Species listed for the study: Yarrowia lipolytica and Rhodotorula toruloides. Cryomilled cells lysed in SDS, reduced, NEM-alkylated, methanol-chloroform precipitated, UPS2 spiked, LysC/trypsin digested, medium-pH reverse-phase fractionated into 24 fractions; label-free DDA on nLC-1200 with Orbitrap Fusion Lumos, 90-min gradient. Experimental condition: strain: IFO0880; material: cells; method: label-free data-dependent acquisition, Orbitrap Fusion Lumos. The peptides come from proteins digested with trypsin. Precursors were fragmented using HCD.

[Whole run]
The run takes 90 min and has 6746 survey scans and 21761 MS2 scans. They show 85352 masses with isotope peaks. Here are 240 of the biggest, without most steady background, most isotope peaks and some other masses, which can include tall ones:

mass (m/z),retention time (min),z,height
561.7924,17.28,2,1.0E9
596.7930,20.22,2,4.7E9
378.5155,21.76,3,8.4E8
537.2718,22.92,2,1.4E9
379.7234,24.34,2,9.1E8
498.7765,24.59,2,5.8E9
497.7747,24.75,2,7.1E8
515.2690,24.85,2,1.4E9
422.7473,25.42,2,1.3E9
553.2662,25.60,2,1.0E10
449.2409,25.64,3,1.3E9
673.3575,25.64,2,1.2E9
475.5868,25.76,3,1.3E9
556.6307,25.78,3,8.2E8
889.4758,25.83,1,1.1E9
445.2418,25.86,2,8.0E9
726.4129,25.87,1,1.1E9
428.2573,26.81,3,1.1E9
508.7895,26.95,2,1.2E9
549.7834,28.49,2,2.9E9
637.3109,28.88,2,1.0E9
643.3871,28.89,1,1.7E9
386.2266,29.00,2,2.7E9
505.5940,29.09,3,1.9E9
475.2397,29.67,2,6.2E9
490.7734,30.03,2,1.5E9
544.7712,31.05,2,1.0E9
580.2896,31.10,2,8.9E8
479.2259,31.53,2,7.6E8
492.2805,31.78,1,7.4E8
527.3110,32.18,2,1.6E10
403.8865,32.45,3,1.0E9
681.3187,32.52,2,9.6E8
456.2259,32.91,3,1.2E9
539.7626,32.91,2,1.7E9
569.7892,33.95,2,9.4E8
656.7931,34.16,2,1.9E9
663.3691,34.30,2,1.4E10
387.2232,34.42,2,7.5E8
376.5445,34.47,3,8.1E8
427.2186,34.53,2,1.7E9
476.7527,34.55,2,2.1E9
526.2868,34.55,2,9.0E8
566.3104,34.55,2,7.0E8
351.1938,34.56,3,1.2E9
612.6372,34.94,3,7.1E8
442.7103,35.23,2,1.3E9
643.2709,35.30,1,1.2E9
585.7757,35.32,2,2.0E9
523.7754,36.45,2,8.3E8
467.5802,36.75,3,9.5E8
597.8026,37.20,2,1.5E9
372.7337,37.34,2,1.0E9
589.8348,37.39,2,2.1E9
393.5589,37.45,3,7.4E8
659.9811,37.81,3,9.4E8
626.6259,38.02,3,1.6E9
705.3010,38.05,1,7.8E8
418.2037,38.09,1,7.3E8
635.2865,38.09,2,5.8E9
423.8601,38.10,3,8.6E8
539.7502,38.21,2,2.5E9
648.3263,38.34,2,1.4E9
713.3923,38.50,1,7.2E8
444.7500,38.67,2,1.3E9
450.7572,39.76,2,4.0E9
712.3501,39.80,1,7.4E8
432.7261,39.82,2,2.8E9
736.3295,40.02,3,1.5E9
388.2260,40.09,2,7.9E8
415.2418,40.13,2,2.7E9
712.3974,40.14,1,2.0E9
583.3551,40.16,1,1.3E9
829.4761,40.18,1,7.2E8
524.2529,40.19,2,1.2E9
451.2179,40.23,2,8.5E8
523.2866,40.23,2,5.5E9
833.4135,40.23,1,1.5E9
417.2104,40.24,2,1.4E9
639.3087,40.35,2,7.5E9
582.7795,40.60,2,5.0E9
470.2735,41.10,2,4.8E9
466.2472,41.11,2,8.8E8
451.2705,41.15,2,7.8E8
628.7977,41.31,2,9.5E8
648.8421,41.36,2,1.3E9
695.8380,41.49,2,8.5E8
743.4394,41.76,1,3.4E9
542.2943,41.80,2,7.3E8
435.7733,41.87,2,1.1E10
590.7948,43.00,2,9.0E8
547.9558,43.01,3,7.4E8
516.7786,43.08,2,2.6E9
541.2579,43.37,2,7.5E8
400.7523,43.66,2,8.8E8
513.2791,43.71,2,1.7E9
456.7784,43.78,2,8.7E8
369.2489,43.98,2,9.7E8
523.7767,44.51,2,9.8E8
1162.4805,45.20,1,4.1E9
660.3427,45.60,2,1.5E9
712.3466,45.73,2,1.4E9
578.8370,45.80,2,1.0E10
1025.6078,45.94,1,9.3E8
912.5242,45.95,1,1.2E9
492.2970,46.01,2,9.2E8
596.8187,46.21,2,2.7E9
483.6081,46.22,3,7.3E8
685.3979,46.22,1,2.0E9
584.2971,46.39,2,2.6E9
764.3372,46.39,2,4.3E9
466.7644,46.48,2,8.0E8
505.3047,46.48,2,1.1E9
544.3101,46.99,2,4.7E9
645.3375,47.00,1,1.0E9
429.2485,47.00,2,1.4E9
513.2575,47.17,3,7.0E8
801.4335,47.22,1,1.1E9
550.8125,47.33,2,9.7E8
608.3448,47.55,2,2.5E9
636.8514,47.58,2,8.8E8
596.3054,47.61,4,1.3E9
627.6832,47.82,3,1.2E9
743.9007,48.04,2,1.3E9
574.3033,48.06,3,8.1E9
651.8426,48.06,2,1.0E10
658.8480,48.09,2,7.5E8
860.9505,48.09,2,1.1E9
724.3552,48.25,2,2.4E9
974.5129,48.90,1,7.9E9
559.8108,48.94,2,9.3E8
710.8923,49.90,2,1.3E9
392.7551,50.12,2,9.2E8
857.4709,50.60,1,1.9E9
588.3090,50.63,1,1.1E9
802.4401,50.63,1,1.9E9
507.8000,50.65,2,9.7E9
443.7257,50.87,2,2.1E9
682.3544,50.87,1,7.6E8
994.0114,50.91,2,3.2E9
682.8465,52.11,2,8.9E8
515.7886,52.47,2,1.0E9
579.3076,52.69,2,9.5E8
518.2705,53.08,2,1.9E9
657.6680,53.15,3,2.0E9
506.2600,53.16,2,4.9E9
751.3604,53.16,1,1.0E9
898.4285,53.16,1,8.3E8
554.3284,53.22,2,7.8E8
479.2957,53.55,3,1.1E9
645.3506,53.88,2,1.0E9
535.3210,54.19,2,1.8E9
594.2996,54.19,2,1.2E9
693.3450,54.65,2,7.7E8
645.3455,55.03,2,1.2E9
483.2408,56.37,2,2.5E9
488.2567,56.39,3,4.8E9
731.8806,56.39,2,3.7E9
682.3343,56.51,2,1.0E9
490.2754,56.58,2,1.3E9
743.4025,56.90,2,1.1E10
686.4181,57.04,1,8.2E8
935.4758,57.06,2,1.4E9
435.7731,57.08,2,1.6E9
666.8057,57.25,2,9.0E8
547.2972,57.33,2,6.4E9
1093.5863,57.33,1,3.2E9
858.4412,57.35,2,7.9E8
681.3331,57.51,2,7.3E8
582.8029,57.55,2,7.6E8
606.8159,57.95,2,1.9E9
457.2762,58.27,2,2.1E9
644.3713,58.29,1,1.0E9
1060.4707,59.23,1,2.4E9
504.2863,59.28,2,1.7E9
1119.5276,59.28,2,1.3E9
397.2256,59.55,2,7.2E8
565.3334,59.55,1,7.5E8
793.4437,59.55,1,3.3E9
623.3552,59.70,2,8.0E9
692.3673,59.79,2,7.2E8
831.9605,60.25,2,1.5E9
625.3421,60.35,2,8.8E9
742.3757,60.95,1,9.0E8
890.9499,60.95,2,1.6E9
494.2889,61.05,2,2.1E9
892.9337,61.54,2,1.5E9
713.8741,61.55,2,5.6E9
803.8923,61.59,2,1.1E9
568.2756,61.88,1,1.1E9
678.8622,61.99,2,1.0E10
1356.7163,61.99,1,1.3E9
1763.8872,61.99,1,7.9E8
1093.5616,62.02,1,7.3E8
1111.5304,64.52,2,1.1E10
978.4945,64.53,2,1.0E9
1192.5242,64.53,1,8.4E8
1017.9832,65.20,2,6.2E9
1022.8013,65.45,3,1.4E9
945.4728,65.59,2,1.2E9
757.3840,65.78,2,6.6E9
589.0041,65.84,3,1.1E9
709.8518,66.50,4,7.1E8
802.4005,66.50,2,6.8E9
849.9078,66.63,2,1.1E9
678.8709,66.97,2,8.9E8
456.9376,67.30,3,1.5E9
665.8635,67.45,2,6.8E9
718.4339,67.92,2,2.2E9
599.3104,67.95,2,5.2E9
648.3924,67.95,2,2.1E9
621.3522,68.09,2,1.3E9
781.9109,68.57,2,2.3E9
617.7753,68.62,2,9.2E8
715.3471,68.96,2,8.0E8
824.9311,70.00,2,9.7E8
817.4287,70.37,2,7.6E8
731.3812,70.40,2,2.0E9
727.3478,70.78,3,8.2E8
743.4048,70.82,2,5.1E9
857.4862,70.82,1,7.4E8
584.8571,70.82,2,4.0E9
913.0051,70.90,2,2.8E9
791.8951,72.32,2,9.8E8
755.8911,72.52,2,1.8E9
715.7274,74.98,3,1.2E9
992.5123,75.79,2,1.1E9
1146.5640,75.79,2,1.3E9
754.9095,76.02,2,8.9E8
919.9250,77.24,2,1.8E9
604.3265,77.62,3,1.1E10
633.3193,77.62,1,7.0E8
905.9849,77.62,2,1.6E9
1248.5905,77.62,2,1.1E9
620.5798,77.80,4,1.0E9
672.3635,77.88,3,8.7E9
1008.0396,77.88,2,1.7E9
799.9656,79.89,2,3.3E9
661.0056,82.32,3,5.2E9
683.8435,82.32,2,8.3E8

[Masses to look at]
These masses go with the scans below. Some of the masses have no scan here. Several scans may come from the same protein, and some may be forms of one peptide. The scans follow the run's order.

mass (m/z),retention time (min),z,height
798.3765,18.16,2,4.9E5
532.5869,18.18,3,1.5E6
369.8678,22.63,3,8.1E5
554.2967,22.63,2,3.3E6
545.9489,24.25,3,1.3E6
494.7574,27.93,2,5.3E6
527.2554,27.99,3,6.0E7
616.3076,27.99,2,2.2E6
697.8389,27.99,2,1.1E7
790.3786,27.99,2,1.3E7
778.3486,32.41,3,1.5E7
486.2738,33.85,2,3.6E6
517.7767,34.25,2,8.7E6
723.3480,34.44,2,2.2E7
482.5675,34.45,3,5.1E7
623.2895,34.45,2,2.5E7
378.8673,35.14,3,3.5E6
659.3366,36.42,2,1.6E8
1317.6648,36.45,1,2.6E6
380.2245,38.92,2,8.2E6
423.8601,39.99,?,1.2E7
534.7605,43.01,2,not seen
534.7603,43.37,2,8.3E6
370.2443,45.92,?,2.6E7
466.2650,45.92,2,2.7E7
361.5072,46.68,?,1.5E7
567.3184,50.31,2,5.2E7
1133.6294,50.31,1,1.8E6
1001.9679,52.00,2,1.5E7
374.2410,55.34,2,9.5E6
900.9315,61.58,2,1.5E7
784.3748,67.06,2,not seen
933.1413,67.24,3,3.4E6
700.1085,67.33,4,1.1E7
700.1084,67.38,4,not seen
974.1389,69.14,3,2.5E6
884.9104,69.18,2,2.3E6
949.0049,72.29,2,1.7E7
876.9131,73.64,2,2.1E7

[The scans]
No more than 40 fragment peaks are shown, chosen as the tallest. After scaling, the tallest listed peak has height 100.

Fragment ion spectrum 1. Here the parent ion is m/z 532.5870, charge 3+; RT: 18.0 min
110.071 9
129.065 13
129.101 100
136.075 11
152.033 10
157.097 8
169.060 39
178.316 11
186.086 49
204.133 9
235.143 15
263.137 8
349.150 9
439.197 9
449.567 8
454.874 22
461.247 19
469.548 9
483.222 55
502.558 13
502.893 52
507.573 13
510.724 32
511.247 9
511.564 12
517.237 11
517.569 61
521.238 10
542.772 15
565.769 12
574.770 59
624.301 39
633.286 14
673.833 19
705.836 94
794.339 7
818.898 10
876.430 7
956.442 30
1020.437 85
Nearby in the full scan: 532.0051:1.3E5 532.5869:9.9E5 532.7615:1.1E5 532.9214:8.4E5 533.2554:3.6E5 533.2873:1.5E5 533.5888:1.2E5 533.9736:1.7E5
Peak assignments:
461.247	y4
794.339	y7 +DM(+15.99)A
1020.437	y9 +PE
510.724	y9++
574.770	y10++ +K
624.301	y11++ +V
705.836	y12++ +Y
186.086	b2 +GQ
349.150	b3 +Y
956.442	y9-CH4SO
542.772	y10-CH4SO++
565.769	y10-H2O++
673.833	y12-CH4SO++
169.060	b2-NH3
129.065	int(AG)
235.143	int(YV-CO)
263.137	int(YV)
136.075	Y immonium
Peptide call: GQYVKPEDM(+15.99)AGTQR
Estimated confidence: highly likely
Source protein: Long-chain-alcohol oxidase (FGENESH: predicted gene_12.167, A0A0K3CSI3)

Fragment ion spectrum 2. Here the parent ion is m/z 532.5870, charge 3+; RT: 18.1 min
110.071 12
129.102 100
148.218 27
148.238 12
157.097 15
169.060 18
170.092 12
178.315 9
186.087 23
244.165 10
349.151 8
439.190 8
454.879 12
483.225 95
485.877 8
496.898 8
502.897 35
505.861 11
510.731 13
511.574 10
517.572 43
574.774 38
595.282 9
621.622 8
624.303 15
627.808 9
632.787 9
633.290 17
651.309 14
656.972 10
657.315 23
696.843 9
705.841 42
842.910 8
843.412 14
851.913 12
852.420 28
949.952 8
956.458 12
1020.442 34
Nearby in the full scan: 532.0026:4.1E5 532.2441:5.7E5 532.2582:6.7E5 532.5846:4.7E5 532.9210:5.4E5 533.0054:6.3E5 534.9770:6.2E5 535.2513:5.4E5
The same precursor as scan 1 and at about the same time. The peaks in common include scan 1's b2, b3, y9, y9++, y10++, y11++ and y12++.
Peak assignments:
1020.442	y9
510.731	y9++
574.774	y10++ +K
624.303	y11++ +V
705.841	y12++ +Y
186.087	b2 +GQ
349.151	b3 +Y
696.843	y12-H2O++
169.060	b2-NH3
Peptide call: GQYVKPEDM(+15.99)AGTQR
Estimated confidence: highly likely
Source protein: Long-chain-alcohol oxidase (FGENESH: predicted gene_12.167, A0A0K3CSI3)

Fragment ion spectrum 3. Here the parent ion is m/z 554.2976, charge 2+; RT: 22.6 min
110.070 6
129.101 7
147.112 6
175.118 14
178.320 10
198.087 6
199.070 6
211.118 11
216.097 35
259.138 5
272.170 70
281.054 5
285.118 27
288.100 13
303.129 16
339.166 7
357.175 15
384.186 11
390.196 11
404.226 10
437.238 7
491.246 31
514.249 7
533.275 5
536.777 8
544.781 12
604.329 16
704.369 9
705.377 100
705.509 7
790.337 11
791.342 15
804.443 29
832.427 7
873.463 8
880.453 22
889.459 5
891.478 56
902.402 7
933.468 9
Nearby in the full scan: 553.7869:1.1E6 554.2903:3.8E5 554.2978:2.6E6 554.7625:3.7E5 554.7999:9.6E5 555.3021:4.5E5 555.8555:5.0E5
Peak assignments:
175.118	y1 +R
404.226	y4 +GAT
533.275	y5 +E
880.453	y8 +YAI
704.369	b6
832.427	b8 +GA
933.468	b9 +T
259.138	y2-NH3
211.118	b2-NH3
Peptide call: ARYAIEGATR
Estimated confidence: highly likely
Source protein: Pre-rRNA-processing protein PNO1 (FGENESH: predicted gene_6.240, A0A0K3CFV9)
Looks chimeric with: TNSVTITNEK (2+), giving y1 147.112, b2 216.097, b3 303.129, y3 390.196, y4 491.246, y5 604.329, y6 705.377, y7 804.443, y8 891.478

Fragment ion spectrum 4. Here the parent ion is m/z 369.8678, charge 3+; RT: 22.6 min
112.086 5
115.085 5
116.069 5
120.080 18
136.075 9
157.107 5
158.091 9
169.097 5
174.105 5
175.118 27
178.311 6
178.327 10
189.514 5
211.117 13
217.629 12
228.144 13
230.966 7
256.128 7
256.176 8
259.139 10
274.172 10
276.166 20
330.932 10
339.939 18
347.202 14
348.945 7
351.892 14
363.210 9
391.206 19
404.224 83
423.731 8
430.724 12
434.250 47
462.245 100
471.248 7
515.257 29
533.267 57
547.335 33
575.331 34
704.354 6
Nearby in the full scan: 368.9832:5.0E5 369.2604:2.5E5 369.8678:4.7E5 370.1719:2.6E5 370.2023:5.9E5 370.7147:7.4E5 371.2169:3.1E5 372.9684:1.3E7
Same neutral mass as scan 3, in a different charge state and at about the same time. Recurring here: scan 3's y1, y4 and y5.
Peak assignments:
175.118	y1 +R
276.166	y2 +T
347.202	y3 +A
174.105	y3++
404.224	y4 +G
533.267	y5 +E
228.144	b2 +AR
391.206	b3 +Y
462.245	b4 +A
575.331	b5 +I
157.107	y1-H2O
158.091	y1-NH3
259.139	y2-NH3
515.257	y5-H2O
211.117	b2-NH3
363.210	a3
434.250	a4
547.335	a5
112.086	R-NH3 immonium
136.075	Y immonium
Peptide call: ARYAIEGATR
Estimated confidence: almost certain
Source protein: Pre-rRNA-processing protein PNO1 (FGENESH: predicted gene_6.240, A0A0K3CFV9)

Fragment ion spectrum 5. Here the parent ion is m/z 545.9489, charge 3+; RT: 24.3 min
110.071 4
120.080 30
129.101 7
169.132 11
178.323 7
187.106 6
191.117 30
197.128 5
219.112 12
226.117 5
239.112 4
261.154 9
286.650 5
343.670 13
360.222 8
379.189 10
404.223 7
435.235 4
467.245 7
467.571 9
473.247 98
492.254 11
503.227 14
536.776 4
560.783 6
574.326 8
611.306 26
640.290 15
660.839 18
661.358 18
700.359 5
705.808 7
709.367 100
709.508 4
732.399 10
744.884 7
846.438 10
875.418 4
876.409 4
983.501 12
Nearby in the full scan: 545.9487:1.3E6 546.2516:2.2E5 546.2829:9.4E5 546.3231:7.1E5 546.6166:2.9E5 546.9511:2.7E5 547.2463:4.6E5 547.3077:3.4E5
Peak assignments:
404.223	y3 +TQR
574.326	y5 +GL
661.358	y6 +S
732.399	y7 +A
846.438	y8 +N
983.501	y9 +H
492.254	y9++
560.783	y10++ +H
611.306	y11++ +T
660.839	y12++ +V
709.367	y13++ +P
473.247	y13+++
744.884	y14++ +A
219.112	b2 +FA
700.359	y13-H2O++
191.117	a2
169.132	int(PV-CO)
197.128	int(PV)
239.112	int(TH)
435.235	int(PVTH)
110.071	H immonium
120.080	F immonium
Peptide call: FAPVTHHNASGLTQR
Estimated confidence: almost certain
Source protein: Pre-rRNA-processing protein PNO1 (FGENESH: predicted gene_6.240, A0A0K3CFV9)

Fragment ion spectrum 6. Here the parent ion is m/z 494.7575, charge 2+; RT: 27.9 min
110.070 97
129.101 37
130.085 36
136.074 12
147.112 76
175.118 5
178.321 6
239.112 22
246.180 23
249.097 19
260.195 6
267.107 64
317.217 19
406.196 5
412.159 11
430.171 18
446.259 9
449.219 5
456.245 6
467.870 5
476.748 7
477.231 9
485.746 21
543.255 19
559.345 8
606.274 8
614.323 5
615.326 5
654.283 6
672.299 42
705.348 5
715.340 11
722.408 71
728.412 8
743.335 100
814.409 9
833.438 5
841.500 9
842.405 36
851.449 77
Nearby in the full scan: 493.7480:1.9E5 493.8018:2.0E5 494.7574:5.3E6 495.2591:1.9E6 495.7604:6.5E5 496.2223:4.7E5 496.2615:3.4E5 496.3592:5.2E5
Peak assignments:
147.112	y1 +K
246.180	y2 +V
317.217	y3 +A
446.259	y4 +E
559.345	y5 +L
722.408	y6 +Y
851.449	y7 +E
267.107	b2 +HE
430.171	b3 +Y
543.255	b4 +L
672.299	b5 +E
743.335	b6 +A
842.405	b7 +V
129.101	y1-H2O
130.085	y1-NH3
833.438	y7-H2O
249.097	b2-H2O
412.159	b3-H2O
654.283	b5-H2O
239.112	a2
715.340	a6
814.409	a7
406.196	int(EYL)
477.231	int(YLEA)
110.070	H immonium
136.074	Y immonium
Peptide call: HEYLEAVK
Estimated confidence: almost certain
Source protein: Transcription factor hoxa13 (AAT19DRAFT_8668, A0A2T0AHZ7)

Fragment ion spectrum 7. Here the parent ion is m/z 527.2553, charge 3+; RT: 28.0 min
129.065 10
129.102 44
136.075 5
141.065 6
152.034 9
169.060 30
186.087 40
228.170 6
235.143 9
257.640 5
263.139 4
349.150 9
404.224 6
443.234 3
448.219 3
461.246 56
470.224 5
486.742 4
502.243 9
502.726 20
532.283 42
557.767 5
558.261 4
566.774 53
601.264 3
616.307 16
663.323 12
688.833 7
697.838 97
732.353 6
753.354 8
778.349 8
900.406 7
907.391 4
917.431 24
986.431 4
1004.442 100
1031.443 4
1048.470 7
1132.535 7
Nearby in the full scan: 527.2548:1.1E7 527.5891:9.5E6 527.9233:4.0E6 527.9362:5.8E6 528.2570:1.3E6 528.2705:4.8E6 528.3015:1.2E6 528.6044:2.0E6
Compared with scan 1, this peptide measures about 16.00 Da lighter. Recurring here: that scan's b2, b3 and y4. Shifted by that mass, divided by the ion's charge: that scan's y7 to 778.349, y9 to 1004.442, y9++ to 502.726, y10++ to 566.774, y11++ to 616.307.
Peak assignments:
404.224	y3 +TQR
461.246	y4 +G
532.283	y5 +A
663.323	y6 +M
778.349	y7 +D
907.391	y8 +E
1004.442	y9 +P
502.726	y9++
1132.535	y10 +K
566.774	y10++
616.307	y11++ +V
697.838	y12++ +Y
186.087	b2 +GQ
349.150	b3 +Y
448.219	b4 +V
917.431	b8
1048.470	b9 +M
443.234	y4-H2O
257.640	y5-H2O++
986.431	y9-H2O
557.767	y10-H2O++
558.261	y10-NH3++
688.833	y12-H2O++
753.354	y13-NH3++
169.060	b2-NH3
900.406	b8-NH3
1031.443	b9-NH3
129.065	int(AG)
228.170	int(VK)
235.143	int(YV-CO)
263.139	int(YV)
470.224	int(KPED)
136.075	Y immonium
Peptide call: GQYVKPEDMAGTQR
Estimated confidence: almost certain
Source protein: Long-chain-alcohol oxidase (FGENESH: predicted gene_12.167, A0A0K3CSI3)

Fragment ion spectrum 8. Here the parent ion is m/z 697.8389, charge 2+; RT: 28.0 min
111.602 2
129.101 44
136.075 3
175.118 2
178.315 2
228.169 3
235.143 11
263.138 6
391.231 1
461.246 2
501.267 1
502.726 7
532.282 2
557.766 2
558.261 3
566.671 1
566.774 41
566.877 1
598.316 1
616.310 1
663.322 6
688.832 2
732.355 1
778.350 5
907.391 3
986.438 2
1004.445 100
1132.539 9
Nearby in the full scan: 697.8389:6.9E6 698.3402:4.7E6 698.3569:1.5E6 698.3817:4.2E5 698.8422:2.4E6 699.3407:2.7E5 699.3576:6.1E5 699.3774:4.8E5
Relative to scan 7, this peptide measures about 185.08 Da lighter. The two peak together, so the shorter may have broken off the longer in the ion source. The peaks in common include that scan's y6, y7, y8, y9, y9++, y10, y10++ and y11++. Moved by the same mass: that scan's b4 to 263.138 (b2 here), b8 to 732.355 (b6 here).
Peak assignments:
175.118	y1 +R
461.246	y4 +GTQ
532.282	y5 +A
663.322	y6 +M
778.350	y7 +D
907.391	y8 +E
1004.445	y9 +P
502.726	y9++
1132.539	y10 +K
566.774	y10++
616.310	y11++ +V
263.138	b2 +YV
391.231	b3 +K
732.355	b6 +PED
986.438	y9-H2O
557.766	y10-H2O++
558.261	y10-NH3++
235.143	a2
688.832	prec-H2O++
228.169	int(VK)
136.075	Y immonium
Peptide call: YVKPEDMAGTQR
Estimated confidence: almost certain
Source protein: Long-chain-alcohol oxidase (FGENESH: predicted gene_12.167, A0A0K3CSI3)

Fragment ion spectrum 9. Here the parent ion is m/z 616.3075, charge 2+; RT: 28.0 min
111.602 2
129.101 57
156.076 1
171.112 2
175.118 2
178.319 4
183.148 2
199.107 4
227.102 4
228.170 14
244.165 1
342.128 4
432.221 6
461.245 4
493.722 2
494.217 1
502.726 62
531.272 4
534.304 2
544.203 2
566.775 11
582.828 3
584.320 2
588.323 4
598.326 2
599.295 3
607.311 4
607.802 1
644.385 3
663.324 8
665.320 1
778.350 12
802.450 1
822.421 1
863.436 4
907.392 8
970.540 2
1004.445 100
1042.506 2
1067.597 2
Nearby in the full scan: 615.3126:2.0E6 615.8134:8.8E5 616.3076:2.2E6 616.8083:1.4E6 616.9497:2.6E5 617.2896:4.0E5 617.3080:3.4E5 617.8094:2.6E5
Against scan 8, the neutral mass is about 163.06 Da lighter. The two peak together, so the shorter may have broken off the longer in the ion source. The peaks in common include that scan's y1, y4, y6, y7, y8, y9, y9++ and y10++. Shifted by that mass: scan 8's b3 to 228.170 (b2 here).
Peak assignments:
175.118	y1 +R
461.245	y4 +GTQ
663.324	y6 +MA
778.350	y7 +D
907.392	y8 +E
1004.445	y9 +P
502.726	y9++
566.775	y10++ +K
228.170	b2 +VK
493.722	y9-H2O++
494.217	y9-NH3++
199.107	int(PE-CO)
227.102	int(PE)
342.128	int(PED)
544.203	int(PEDMA)
Peptide call: VKPEDMAGTQR
Estimated confidence: almost certain
Source protein: Long-chain-alcohol oxidase (FGENESH: predicted gene_12.167, A0A0K3CSI3)

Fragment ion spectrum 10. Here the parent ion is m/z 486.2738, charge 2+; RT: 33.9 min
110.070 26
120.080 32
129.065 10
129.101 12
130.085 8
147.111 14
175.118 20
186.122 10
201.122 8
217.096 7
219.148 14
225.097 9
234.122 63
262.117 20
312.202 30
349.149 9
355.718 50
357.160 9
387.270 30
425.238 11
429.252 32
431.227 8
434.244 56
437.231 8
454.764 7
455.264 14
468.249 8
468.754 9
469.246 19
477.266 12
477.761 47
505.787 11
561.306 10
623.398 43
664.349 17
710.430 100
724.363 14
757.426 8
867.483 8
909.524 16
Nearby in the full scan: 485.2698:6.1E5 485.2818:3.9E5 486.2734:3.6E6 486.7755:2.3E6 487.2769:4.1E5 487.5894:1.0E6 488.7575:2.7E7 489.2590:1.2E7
Peak assignments:
175.118	y1 +R
387.270	y3 +VL
623.398	y5 +HV
312.202	y5++
710.430	y6 +S
355.718	y6++
429.252	y7++ +F
262.117	b2 +NF
349.149	b3 +S
234.122	a2
477.266	prec-H2O++
477.761	prec-NH3++
225.097	int(SH)
110.070	H immonium
120.080	F immonium
Peptide call: NFSHVVLR
Estimated confidence: highly likely
Source protein: Beta-lactamase/transpeptidase-like protein (AAT19DRAFT_13295, A0A2T0AE53)

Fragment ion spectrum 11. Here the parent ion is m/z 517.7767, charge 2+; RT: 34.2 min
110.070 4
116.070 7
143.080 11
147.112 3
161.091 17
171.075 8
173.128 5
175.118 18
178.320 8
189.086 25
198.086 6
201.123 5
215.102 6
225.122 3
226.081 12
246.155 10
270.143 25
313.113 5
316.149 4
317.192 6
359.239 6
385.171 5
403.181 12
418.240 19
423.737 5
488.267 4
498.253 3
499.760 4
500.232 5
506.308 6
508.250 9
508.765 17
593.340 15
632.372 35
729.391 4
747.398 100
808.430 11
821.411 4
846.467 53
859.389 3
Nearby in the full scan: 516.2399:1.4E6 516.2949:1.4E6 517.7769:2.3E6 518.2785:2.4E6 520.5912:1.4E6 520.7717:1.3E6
Peak assignments:
175.118	y1 +R
246.155	y2 +A
317.192	y3 +A
418.240	y4 +T
632.372	y6 +LT
747.398	y7 +D
846.467	y8 +V
423.737	y8++
189.086	b2 +ST
403.181	b4 +VD
729.391	y7-H2O
171.075	b2-H2O
270.143	b3-H2O
385.171	b4-H2O
498.253	b5-H2O
161.091	a2
508.765	prec-H2O++
143.080	int(AA)
173.128	int(TV-CO)
201.123	int(TV)
215.102	int(VD)
316.149	int(TVD)
Peptide call: STVDLTTAAR
Estimated confidence: almost certain
Source protein: Anaphase-promoting complex subunit 4 (FGENESH: predicted gene_9.238, A0A0K3CPB4)

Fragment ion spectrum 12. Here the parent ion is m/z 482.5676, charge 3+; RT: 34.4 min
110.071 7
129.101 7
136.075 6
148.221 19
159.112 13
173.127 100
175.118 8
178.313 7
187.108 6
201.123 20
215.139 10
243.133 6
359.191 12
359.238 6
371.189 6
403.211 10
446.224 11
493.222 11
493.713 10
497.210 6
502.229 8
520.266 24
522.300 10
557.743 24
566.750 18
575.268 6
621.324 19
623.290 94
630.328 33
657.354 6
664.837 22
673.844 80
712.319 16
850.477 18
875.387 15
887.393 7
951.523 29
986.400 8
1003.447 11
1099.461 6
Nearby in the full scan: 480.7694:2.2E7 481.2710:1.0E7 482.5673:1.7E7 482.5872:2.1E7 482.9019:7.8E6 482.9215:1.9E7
Peak assignments:
359.191	y3 +PDK
446.224	y4 +S
575.268	y5 +E
712.319	y6 +H
875.387	y7 +Y
1003.447	y8 +Q
502.229	y8++
566.750	y9++ +E
623.290	y10++ +L
201.123	b2 +SL
129.101	y1-H2O
493.222	y8-H2O++
493.713	y8-NH3++
557.743	y9-H2O++
173.127	a2
215.139	int(LE-CO)
243.133	int(LE)
371.189	int(LEQ)
110.071	H immonium
136.075	Y immonium
Peptide call: SLLEQYHESPDK
Estimated confidence: almost certain
Source protein: Transcription factor hoxa13 (AAT19DRAFT_8668, A0A2T0AHZ7)

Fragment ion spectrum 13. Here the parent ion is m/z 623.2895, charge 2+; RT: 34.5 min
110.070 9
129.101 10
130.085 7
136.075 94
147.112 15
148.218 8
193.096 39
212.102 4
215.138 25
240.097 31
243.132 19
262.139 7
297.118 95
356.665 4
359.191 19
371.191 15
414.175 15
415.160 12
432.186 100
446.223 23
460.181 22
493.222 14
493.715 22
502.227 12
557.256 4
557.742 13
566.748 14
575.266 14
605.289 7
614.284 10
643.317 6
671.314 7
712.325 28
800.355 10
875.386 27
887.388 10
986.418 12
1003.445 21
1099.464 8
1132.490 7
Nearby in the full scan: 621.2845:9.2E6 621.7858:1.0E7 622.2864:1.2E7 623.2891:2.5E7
Compared with scan 12, the neutral mass is about 200.12 Da lighter. The two peak together, so the shorter may have broken off the longer in the ion source. Shared peaks include scan 12's y3, y4, y5, y6, y7, y8, y8++ and y9++.
Peak assignments:
147.112	y1 +K
262.139	y2 +D
359.191	y3 +P
446.223	y4 +S
575.266	y5 +E
712.325	y6 +H
356.665	y6++
875.386	y7 +Y
1003.445	y8 +Q
502.227	y8++
1132.490	y9 +E
566.748	y9++
243.132	b2 +LE
371.191	b3 +Q
671.314	b5 +YH
800.355	b6 +E
887.388	b7 +S
1099.464	b9 +PD
129.101	y1-H2O
130.085	y1-NH3
557.256	y5-H2O
986.418	y8-NH3
493.222	y8-H2O++
493.715	y8-NH3++
557.742	y9-H2O++
215.138	a2
643.317	a5
614.284	prec-H2O++
110.070	H immonium
136.075	Y immonium
Peptide call: LEQYHESPDK
Estimated confidence: almost certain
Source protein: Transcription factor hoxa13 (AAT19DRAFT_8668, A0A2T0AHZ7)

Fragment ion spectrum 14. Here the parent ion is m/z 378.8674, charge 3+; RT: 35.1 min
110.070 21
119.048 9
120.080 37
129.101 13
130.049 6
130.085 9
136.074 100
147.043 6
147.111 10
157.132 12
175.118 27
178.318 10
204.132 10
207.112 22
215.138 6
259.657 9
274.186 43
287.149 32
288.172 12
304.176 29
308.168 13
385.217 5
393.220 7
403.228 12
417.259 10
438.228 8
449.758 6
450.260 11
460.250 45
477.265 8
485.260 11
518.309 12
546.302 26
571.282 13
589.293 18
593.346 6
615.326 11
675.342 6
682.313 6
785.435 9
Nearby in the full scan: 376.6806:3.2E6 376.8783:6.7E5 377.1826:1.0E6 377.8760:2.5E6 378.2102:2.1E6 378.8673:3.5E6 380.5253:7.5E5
Peak assignments:
175.118	y1 +R
274.186	y2 +V
403.228	y3 +E
460.250	y4 +G
589.293	y5 +E
304.176	b2 +FR
417.259	b3 +L
546.302	b4 +E
675.342	b5 +E
385.217	y3-H2O
571.282	y5-H2O
485.260	y8-H2O++
287.149	b2-NH3
518.309	a4
120.080	F immonium
Peptide call: FRLEEGEVR
Estimated confidence: almost certain
Source protein: Beta-lactamase/transpeptidase-like protein (AAT19DRAFT_13295, A0A2T0AE53)

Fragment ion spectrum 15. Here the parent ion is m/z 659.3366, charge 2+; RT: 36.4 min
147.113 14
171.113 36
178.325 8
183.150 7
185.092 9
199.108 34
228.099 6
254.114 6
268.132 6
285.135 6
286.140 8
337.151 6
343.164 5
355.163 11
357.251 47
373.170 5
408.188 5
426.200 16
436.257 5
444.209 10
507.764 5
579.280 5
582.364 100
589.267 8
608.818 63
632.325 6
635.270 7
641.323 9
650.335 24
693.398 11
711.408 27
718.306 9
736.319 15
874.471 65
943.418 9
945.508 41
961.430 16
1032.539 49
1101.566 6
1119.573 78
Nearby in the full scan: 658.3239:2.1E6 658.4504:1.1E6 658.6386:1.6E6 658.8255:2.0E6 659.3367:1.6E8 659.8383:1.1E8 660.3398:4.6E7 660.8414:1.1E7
Peak assignments:
147.113	y1 +K
357.251	y3 +PI
582.364	y6 +PGA
711.408	y7 +E
874.471	y8 +Y
945.508	y9 +A
1032.539	y10 +S
1119.573	y11 +S
608.818	y12++ +P
199.108	b2 +TP
286.140	b3 +S
373.170	b4 +S
444.209	b5 +A
736.319	b7 +YE
961.430	b10 +PGA
693.398	y7-H2O
507.764	y10-H2O++
1101.566	y11-H2O
268.132	b3-H2O
355.163	b4-H2O
426.200	b5-H2O
589.267	b6-H2O
718.306	b7-H2O
943.418	b10-H2O
171.113	a2
650.335	prec-H2O++
185.092	int(PS)
343.164	int(PSSA)
436.257	int(PGAPI)
635.270	int(PSSAYE)
Peptide call: TPSSAYEPGAPIK
Estimated confidence: almost certain
Source protein: Transcription factor hoxa13 (AAT19DRAFT_8668, A0A2T0AHZ7)

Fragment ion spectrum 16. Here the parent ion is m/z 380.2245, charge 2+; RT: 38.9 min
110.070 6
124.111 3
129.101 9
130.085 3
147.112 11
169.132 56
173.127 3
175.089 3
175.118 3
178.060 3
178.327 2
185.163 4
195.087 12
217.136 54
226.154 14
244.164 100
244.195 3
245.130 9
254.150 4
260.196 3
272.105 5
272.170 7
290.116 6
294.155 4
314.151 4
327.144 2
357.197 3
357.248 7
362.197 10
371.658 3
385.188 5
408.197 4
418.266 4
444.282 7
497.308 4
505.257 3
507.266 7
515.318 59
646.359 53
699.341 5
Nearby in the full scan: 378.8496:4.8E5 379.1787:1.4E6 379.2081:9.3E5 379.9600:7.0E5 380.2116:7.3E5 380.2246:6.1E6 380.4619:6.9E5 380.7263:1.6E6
Peak assignments:
147.112	y1 +K
244.164	y2 +P
357.248	y3 +L
444.282	y4 +S
515.318	y5 +A
245.130	b2 +ML
129.101	y1-H2O
130.085	y1-NH3
226.154	y2-H2O
497.308	y5-H2O
385.188	b4-H2O
217.136	a2
Peptide call: MLASLPK
Estimated confidence: highly likely
Source protein: RHTO0S03e08548g1_1 (RHTO0S_03e08548g, A0A061AL85)

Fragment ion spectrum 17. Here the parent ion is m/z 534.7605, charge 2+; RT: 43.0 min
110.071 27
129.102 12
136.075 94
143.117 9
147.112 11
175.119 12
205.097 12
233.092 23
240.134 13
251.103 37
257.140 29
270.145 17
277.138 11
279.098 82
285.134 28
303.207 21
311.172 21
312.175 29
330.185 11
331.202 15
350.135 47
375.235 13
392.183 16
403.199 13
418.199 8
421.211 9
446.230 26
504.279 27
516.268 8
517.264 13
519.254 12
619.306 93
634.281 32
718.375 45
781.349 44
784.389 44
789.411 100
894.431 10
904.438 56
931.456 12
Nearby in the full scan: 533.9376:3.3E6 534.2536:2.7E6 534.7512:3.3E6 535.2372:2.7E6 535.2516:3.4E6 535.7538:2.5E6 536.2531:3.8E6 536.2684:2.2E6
Peak assignments:
147.112	y1 +K
784.389	y6
931.456	y7 +F
285.134	b2 +HF
129.102	y1-H2O
257.140	a2
110.071	H immonium
136.075	Y immonium
Peptide call: HFPYTFEK
Estimated confidence: highly likely
Source protein: Long-chain-alcohol oxidase (FGENESH: predicted gene_12.167, A0A0K3CSI3)

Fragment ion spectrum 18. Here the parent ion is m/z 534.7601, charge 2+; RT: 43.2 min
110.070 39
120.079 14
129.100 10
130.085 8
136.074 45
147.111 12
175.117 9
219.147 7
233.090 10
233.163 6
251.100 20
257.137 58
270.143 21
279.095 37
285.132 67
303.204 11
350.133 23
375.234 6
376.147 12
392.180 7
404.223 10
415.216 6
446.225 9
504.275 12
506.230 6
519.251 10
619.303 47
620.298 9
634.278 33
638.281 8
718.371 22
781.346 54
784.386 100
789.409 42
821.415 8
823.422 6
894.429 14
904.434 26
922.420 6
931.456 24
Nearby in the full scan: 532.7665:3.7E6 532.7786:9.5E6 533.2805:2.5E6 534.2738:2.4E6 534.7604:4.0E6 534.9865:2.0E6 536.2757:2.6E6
The same precursor as scan 17 and at about the same time. The peaks in common include that scan's b2, y1, y6 and y7.
Peak assignments:
147.111	y1 +K
784.386	y6
931.456	y7 +F
285.132	b2 +HF
922.420	b7
129.100	y1-H2O
130.085	y1-NH3
257.137	a2
638.281	int(PYTFE)
110.070	H immonium
120.079	F immonium
136.074	Y immonium
Peptide call: HFPYTFEK
Estimated confidence: highly likely
Source protein: Long-chain-alcohol oxidase (FGENESH: predicted gene_12.167, A0A0K3CSI3)

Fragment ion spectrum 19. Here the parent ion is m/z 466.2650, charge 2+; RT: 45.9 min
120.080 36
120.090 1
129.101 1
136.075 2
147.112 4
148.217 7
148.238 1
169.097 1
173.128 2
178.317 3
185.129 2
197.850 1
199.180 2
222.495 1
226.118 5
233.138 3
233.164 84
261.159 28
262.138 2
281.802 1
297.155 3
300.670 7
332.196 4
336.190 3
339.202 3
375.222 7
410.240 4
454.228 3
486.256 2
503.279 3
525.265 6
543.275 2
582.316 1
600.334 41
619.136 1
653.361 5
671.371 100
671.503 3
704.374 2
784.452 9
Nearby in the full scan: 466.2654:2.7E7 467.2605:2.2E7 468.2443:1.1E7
Peak assignments:
147.112	y1 +K
262.138	y2 +D
375.222	y3 +L
503.279	y4 +Q
600.334	y5 +P
300.670	y5++
671.371	y6 +A
336.190	y6++
784.452	y7 +I
261.159	b2 +FI
332.196	b3 +A
129.101	y1-H2O
486.256	y4-NH3
582.316	y5-H2O
653.361	b6-NH3
233.164	a2
169.097	int(AP)
185.129	int(IA)
226.118	int(PQ)
297.155	int(APQ)
339.202	int(PQL)
410.240	int(IAPQ)
454.228	int(PQLD)
120.080	F immonium
Peptide call: FIAPQLDK
Estimated confidence: almost certain
Source protein: Transcription factor hoxa13 (AAT19DRAFT_8668, A0A2T0AHZ7)

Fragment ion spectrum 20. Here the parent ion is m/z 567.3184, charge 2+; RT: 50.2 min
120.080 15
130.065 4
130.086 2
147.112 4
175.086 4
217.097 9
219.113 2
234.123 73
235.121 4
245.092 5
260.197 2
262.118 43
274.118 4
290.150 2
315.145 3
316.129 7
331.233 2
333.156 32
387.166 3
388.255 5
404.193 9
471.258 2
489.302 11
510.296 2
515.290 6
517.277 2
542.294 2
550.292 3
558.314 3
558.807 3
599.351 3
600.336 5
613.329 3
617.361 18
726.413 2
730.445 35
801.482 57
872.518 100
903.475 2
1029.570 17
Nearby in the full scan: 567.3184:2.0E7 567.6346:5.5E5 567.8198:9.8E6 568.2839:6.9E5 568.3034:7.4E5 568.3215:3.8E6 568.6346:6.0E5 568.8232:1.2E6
Peak assignments:
147.112	y1 +K
260.197	y2 +I
331.233	y3 +A
388.255	y4 +G
489.302	y5 +T
617.361	y6 +Q
730.445	y7 +L
801.482	y8 +A
872.518	y9 +A
510.296	y10++ +F
262.118	b2 +NF
333.156	b3 +A
404.193	b4 +A
517.277	b5 +L
130.086	y1-NH3
599.351	y6-H2O
600.336	y6-NH3
245.092	b2-NH3
315.145	b3-H2O
316.129	b3-NH3
387.166	b4-NH3
234.123	a2
558.314	prec-H2O++
558.807	prec-NH3++
219.113	int(FA)
290.150	int(FAA)
120.080	F immonium
Peptide call: NFAALQTGAIK
Estimated confidence: almost certain
Source protein: Transcription factor hoxa13 (AAT19DRAFT_8668, A0A2T0AHZ7)

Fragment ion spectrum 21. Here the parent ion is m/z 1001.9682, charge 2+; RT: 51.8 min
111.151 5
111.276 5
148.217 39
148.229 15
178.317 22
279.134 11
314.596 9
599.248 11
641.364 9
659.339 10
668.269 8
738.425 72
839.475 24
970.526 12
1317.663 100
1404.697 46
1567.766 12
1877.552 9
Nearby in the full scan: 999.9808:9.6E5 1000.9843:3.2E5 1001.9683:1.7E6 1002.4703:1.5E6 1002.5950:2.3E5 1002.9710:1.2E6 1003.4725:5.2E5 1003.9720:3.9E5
Peak assignments:
641.364	y5
738.425	y6 +P
839.475	y7 +T
970.526	y8 +M
1317.663	y11 +PSY
659.339	y11++
1404.697	y12 +S
1567.766	y13 +Y
599.248	b5
668.269	b6-H2O
Peptide call: YASNYSPSYMTPPQQIR
Estimated confidence: highly likely
Source protein: t-SNARE (AAT19DRAFT_8987, A0A2T0AIU7)

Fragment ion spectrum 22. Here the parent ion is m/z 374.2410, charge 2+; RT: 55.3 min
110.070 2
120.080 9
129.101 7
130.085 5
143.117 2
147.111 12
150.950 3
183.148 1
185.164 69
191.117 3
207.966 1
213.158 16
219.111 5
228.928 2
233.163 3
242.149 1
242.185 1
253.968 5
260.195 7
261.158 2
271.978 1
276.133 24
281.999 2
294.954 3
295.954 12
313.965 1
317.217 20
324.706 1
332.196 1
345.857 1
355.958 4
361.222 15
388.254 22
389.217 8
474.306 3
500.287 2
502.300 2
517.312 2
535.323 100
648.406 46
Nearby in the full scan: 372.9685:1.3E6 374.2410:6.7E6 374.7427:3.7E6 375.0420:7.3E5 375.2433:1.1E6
Peak assignments:
147.111	y1 +K
260.195	y2 +L
317.217	y3 +G
388.254	y4 +A
535.323	y5 +F
648.406	y6 +L
324.706	y6++
213.158	b2 +VL
129.101	y1-H2O
130.085	y1-NH3
242.185	y2-H2O
185.164	a2
191.117	int(FA-CO)
219.111	int(FA)
233.163	int(LF-CO)
242.149	int(AGL)
261.158	int(LF)
276.133	int(FAG)
332.196	int(LFA)
389.217	int(LFAG)
120.080	F immonium
Peptide call: VLFAGLK
Estimated confidence: highly likely
Source protein: RHTO0S25e00320g1_1 (RHTO0S_25e00320g, A0A061BMR1)

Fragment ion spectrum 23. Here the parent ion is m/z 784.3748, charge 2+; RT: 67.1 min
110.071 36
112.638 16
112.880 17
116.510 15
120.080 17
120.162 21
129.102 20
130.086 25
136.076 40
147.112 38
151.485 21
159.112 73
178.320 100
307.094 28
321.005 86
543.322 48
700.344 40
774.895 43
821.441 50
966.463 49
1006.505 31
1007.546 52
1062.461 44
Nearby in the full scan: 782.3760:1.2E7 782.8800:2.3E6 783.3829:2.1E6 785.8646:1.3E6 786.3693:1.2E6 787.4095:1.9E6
Peak assignments: no ion series assigned
Peptide call: no peptide assigned

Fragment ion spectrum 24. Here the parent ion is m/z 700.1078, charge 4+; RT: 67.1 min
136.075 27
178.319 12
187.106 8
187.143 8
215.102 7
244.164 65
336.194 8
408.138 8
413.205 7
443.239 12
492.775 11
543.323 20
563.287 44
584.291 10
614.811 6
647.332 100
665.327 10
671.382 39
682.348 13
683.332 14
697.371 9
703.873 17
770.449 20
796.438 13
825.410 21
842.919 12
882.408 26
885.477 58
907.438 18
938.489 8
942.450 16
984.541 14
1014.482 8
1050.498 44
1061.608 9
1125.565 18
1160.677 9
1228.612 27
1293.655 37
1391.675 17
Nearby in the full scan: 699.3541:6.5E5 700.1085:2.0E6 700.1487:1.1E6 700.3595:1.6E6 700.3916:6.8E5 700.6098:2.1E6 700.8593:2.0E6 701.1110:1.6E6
Peak assignments:
244.164	y2 +PK
1125.565	y10
563.287	y10++
1293.655	y12 +PA
647.332	y12++
703.873	y13++ +I
842.919	y15++ +DY
907.438	y16++ +E
1014.482	y18++ +DV
543.323	b5
671.382	b6 +Q
336.194	b6++
770.449	b7 +V
885.477	b8 +D
443.239	b8++
984.541	b9 +V
492.775	b9++
1228.612	b11 +ED
614.811	b11++
1391.675	b12 +Y
413.205	y4-NH3
187.106	int(VD-CO)
215.102	int(VD)
408.138	int(EDY)
136.075	Y immonium
Peptide call: RITTAQVDVEDYIPAPGHQYLADPK
Estimated confidence: highly likely
Source protein: Long-chain-alcohol oxidase (FGENESH: predicted gene_12.167, A0A0K3CSI3)

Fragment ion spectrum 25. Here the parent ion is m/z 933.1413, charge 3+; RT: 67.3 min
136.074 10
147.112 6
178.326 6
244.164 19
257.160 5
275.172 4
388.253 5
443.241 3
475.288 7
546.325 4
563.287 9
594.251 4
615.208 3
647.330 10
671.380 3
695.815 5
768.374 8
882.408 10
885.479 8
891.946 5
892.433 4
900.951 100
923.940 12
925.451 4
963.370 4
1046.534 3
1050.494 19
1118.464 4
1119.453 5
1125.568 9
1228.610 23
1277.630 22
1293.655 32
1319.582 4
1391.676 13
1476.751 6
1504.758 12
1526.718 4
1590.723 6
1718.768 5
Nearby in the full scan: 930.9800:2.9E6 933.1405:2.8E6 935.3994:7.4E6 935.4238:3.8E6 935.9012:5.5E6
Same neutral mass as scan 24, at another charge and at about the same time. Recurring here: that scan's b8++, b11, b12, y2, y10, y10++, y12 and y12++.
Peak assignments:
147.112	y1 +K
244.164	y2 +P
1125.568	y10
563.287	y10++
1293.655	y12 +PA
647.330	y12++
671.380	b6
885.479	b8 +VD
443.241	b8++
1228.610	b11 +VED
1391.676	b12 +Y
1504.758	b13 +I
1046.534	b19++
1277.630	b23++
136.074	Y immonium
Peptide call: RITTAQVDVEDYIPAPGHQYLADPK
Estimated confidence: highly likely
Source protein: Long-chain-alcohol oxidase (FGENESH: predicted gene_12.167, A0A0K3CSI3)

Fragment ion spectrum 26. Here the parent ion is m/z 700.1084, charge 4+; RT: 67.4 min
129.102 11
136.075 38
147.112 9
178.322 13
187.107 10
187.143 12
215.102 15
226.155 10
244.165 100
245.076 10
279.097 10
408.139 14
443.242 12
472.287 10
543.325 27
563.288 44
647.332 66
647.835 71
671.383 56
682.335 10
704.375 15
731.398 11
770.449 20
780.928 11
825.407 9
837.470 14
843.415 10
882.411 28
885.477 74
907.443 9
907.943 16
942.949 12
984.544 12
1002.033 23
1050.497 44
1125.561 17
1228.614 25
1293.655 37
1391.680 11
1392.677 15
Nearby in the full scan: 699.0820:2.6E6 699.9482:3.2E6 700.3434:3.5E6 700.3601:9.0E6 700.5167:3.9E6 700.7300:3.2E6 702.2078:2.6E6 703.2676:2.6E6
The same precursor as scan 24 and at about the same time. The peaks in common include scan 24's b11, b12, y2, y10, y10++, y12, y12++ and y16++.
Peak assignments:
147.112	y1 +K
244.165	y2 +P
1125.561	y10
563.288	y10++
1293.655	y12 +PA
647.332	y12++
907.443	y16++
843.415	y23+++
472.287	b4
543.325	b5 +A
671.383	b6 +Q
770.449	b7 +V
885.477	b8 +D
443.242	b8++
984.544	b9 +V
1228.614	b11 +ED
1391.680	b12 +Y
129.102	y1-H2O
226.155	y2-H2O
187.107	int(VD-CO)
215.102	int(VD)
245.076	int(ED)
279.097	int(DY)
408.139	int(EDY)
136.075	Y immonium
647.835	y12++ M+1
907.943	y16++ M+1
1392.677	b12 M+1
Peptide call: RITTAQVDVEDYIPAPGHQYLADPK
Estimated confidence: almost certain
Source protein: Long-chain-alcohol oxidase (FGENESH: predicted gene_12.167, A0A0K3CSI3)

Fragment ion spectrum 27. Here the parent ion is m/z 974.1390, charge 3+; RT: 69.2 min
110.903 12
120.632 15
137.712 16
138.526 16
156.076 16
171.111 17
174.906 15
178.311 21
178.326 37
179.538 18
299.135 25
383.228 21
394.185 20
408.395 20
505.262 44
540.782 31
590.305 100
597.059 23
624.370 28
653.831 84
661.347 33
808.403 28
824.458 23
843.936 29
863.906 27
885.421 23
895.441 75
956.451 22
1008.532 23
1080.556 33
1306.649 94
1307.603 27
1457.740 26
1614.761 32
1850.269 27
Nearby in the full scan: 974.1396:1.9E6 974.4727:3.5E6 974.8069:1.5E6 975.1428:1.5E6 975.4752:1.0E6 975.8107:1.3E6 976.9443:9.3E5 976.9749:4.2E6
Peak assignments:
156.076	y1 +H
394.185	y3 +TH
590.305	y5 +PV
661.347	y6 +A
808.403	y7 +F
895.441	y8 +S
1008.532	y9 +L
1306.649	y12 +PNS
653.831	y12++
885.421	y17++
956.451	y19++ +AA
383.228	b4
624.370	b6 +QL
824.458	b8 +EA
1080.556	b11 +NAA
1614.761	b17
171.111	a2
299.135	int(PNS)
Peptide call: TPIAQLEANAAASSSSDPNSLSFAPVTHH
Estimated confidence: almost certain
Source protein: Pre-rRNA-processing protein PNO1 (FGENESH: predicted gene_6.240, A0A0K3CFV9)

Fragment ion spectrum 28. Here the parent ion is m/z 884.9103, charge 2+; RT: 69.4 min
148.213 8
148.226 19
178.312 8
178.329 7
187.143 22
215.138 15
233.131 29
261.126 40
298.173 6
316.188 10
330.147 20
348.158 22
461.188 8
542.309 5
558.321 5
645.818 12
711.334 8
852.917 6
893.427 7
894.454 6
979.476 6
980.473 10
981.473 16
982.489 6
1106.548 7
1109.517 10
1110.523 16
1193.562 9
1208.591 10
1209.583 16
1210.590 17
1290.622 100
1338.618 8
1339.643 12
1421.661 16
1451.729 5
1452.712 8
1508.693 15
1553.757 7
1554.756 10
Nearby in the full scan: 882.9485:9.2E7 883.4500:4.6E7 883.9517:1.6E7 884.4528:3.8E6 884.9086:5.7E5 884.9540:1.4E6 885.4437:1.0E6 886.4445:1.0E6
Peak assignments:
1193.562	y11
1290.622	y12 +P
645.818	y12++
1421.661	y13 +M
711.334	y13++
1508.693	y14 +S
261.126	b2 +M(+15.99)L
348.158	b3 +S
330.147	b3-H2O
461.188	b4-H2O
233.131	a2
Peptide call: M(+15.99)LSMPSSEDAMAIELK
Estimated confidence: highly likely
Source protein: t-SNARE (AAT19DRAFT_8987, A0A2T0AIU7)

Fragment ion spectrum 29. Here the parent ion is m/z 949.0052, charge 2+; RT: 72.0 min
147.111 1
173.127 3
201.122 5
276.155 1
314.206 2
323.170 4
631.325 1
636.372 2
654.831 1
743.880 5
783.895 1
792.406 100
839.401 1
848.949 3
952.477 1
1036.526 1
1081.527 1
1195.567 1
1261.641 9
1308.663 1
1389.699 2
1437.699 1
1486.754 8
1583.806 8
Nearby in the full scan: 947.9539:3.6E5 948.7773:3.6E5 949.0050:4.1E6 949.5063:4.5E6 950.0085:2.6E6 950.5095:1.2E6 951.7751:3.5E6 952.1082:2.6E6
Peak assignments:
147.111	y1 +K
276.155	y2 +E
1036.526	y8
1261.641	y10 +PQ
631.325	y10++
1389.699	y12 +GA
1486.754	y13 +P
743.880	y13++
1583.806	y14 +P
792.406	y14++
848.949	y15++ +L
201.122	b2 +SL
314.206	b3 +L
636.372	b7
783.895	y14-NH3++
173.127	a2
323.170	int(PPGA)
Peptide call: SLLPPGAPQYQLENLEK
Estimated confidence: almost certain
Source protein: Long-chain-alcohol oxidase (FGENESH: predicted gene_12.167, A0A0K3CSI3)

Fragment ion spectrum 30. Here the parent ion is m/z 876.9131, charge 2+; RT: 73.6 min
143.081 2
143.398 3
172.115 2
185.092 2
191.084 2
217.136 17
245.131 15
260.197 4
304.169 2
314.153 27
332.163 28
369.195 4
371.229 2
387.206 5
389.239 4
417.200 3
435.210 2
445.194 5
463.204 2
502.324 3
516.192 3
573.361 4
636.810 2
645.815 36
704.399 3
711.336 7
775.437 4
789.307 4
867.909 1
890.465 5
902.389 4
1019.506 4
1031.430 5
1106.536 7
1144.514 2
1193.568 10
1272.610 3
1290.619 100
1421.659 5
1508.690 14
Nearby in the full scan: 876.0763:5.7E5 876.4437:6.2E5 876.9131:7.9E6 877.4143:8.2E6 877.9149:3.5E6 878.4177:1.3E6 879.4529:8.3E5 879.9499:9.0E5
Relative to scan 28, the neutral mass is about 15.99 Da lighter. Shared peaks include scan 28's y11, y12, y12++, y13, y13++ and y14. Moved by the same mass: that scan's b2 to 245.131, b3 to 332.163.
Peak assignments:
260.197	y2 +LK
389.239	y3 +E
502.324	y4 +I
573.361	y5 +A
704.399	y6 +M
775.437	y7 +A
890.465	y8 +D
1019.506	y9 +E
1106.536	y10 +S
1193.568	y11 +S
1290.619	y12 +P
645.815	y12++
1421.659	y13 +M
711.336	y13++
1508.690	y14 +S
245.131	b2 +ML
332.163	b3 +S
463.204	b4 +M
371.229	y3-H2O
1272.610	y12-H2O
636.810	y12-H2O++
314.153	b3-H2O
445.194	b4-H2O
217.136	a2
304.169	a3
435.210	a4
867.909	prec-H2O++
185.092	int(PS)
387.206	int(AMAI)
516.192	int(PSSED)
Peptide call: MLSMPSSEDAMAIELK
Estimated confidence: almost certain
Source protein: t-SNARE (AAT19DRAFT_8987, A0A2T0AIU7)

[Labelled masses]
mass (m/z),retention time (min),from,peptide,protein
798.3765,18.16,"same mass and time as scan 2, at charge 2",GQYVKPEDM(+15.99)AGTQR,Long-chain-alcohol oxidase (A0A0K3CSI3)
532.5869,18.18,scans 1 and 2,GQYVKPEDM(+15.99)AGTQR,Long-chain-alcohol oxidase (A0A0K3CSI3)
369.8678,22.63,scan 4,ARYAIEGATR,Pre-rRNA-processing protein PNO1 (A0A0K3CFV9)
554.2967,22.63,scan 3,ARYAIEGATR,Pre-rRNA-processing protein PNO1 (A0A0K3CFV9)
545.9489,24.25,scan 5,FAPVTHHNASGLTQR,Pre-rRNA-processing protein PNO1 (A0A0K3CFV9)
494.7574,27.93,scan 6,HEYLEAVK,Transcription factor hoxa13 (A0A2T0AHZ7)
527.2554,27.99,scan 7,GQYVKPEDMAGTQR,Long-chain-alcohol oxidase (A0A0K3CSI3)
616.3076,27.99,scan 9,VKPEDMAGTQR,Long-chain-alcohol oxidase (A0A0K3CSI3)
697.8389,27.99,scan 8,YVKPEDMAGTQR,Long-chain-alcohol oxidase (A0A0K3CSI3)
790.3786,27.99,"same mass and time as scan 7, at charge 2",GQYVKPEDMAGTQR,Long-chain-alcohol oxidase (A0A0K3CSI3)
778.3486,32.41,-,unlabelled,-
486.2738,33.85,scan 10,NFSHVVLR,Beta-lactamase/transpeptidase-like protein (A0A2T0AE53)
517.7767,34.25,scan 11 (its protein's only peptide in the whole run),STVDLTTAAR,Anaphase-promoting complex subunit 4 (A0A0K3CPB4) (rests on one peptide)
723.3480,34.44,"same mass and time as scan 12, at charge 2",SLLEQYHESPDK,Transcription factor hoxa13 (A0A2T0AHZ7)
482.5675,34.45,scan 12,SLLEQYHESPDK,Transcription factor hoxa13 (A0A2T0AHZ7)
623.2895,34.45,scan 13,LEQYHESPDK,Transcription factor hoxa13 (A0A2T0AHZ7)
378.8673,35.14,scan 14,FRLEEGEVR,Beta-lactamase/transpeptidase-like protein (A0A2T0AE53)
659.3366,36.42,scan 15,TPSSAYEPGAPIK,Transcription factor hoxa13 (A0A2T0AHZ7)
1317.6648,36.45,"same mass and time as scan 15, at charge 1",TPSSAYEPGAPIK,Transcription factor hoxa13 (A0A2T0AHZ7)
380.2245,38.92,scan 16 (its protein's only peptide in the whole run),MLASLPK,RHTO0S03e08548g1_1 (A0A061AL85) (rests on one peptide)
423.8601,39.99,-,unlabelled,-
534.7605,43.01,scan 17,HFPYTFEK,Long-chain-alcohol oxidase (A0A0K3CSI3)
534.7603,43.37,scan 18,HFPYTFEK,Long-chain-alcohol oxidase (A0A0K3CSI3)
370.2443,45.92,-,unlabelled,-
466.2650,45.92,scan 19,FIAPQLDK,Transcription factor hoxa13 (A0A2T0AHZ7)
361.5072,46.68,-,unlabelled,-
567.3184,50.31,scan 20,NFAALQTGAIK,Transcription factor hoxa13 (A0A2T0AHZ7)
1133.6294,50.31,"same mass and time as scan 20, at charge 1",NFAALQTGAIK,Transcription factor hoxa13 (A0A2T0AHZ7)
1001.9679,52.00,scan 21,YASNYSPSYMTPPQQIR,t-SNARE (A0A2T0AIU7)
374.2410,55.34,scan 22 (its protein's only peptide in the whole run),VLFAGLK,RHTO0S25e00320g1_1 (A0A061BMR1) (rests on one peptide)
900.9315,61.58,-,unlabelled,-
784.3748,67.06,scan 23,unlabelled,-
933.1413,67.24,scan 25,RITTAQVDVEDYIPAPGHQYLADPK,Long-chain-alcohol oxidase (A0A0K3CSI3)
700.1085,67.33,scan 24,RITTAQVDVEDYIPAPGHQYLADPK,Long-chain-alcohol oxidase (A0A0K3CSI3)
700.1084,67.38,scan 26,RITTAQVDVEDYIPAPGHQYLADPK,Long-chain-alcohol oxidase (A0A0K3CSI3)
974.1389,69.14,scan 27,TPIAQLEANAAASSSSDPNSLSFAPVTHH,Pre-rRNA-processing protein PNO1 (A0A0K3CFV9)
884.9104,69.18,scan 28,M(+15.99)LSMPSSEDAMAIELK,t-SNARE (A0A2T0AIU7)
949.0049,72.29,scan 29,SLLPPGAPQYQLENLEK,Long-chain-alcohol oxidase (A0A0K3CSI3)
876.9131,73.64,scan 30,MLSMPSSEDAMAIELK,t-SNARE (A0A2T0AIU7)

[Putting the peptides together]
- Scans 1, 2, 7, 8, 9, 17, 18, 24, 25, 26 and 29: 6 peptides of Long-chain-alcohol oxidase (FGENESH: predicted gene_12.167, A0A0K3CSI3). These scans cover residues 35-51, 175-182, 223-236 and 598-622 of its 721 residues.
- Scans 3, 4, 5 and 27: 3 peptides of Pre-rRNA-processing protein PNO1 (FGENESH: predicted gene_6.240, A0A0K3CFV9). These scans cover residues 128-164 and 279-288 of its 341 residues.
- Scans 6, 12, 13, 15, 19 and 20: 6 peptides of Transcription factor hoxa13 (AAT19DRAFT_8668, A0A2T0AHZ7). These scans cover residues 50-62, 345-352, 611-621, 632-643 and 742-749 of its 1104 residues.
- Scans 10 and 14: 2 peptides of Beta-lactamase/transpeptidase-like protein (AAT19DRAFT_13295, A0A2T0AE53). These scans cover residues 505-512 and 550-558 of its 586 residues.
- Scans 21, 28 and 30: 2 peptides of t-SNARE (AAT19DRAFT_8987, A0A2T0AIU7). These scans cover residues 165-181 and 307-322 of its 640 residues.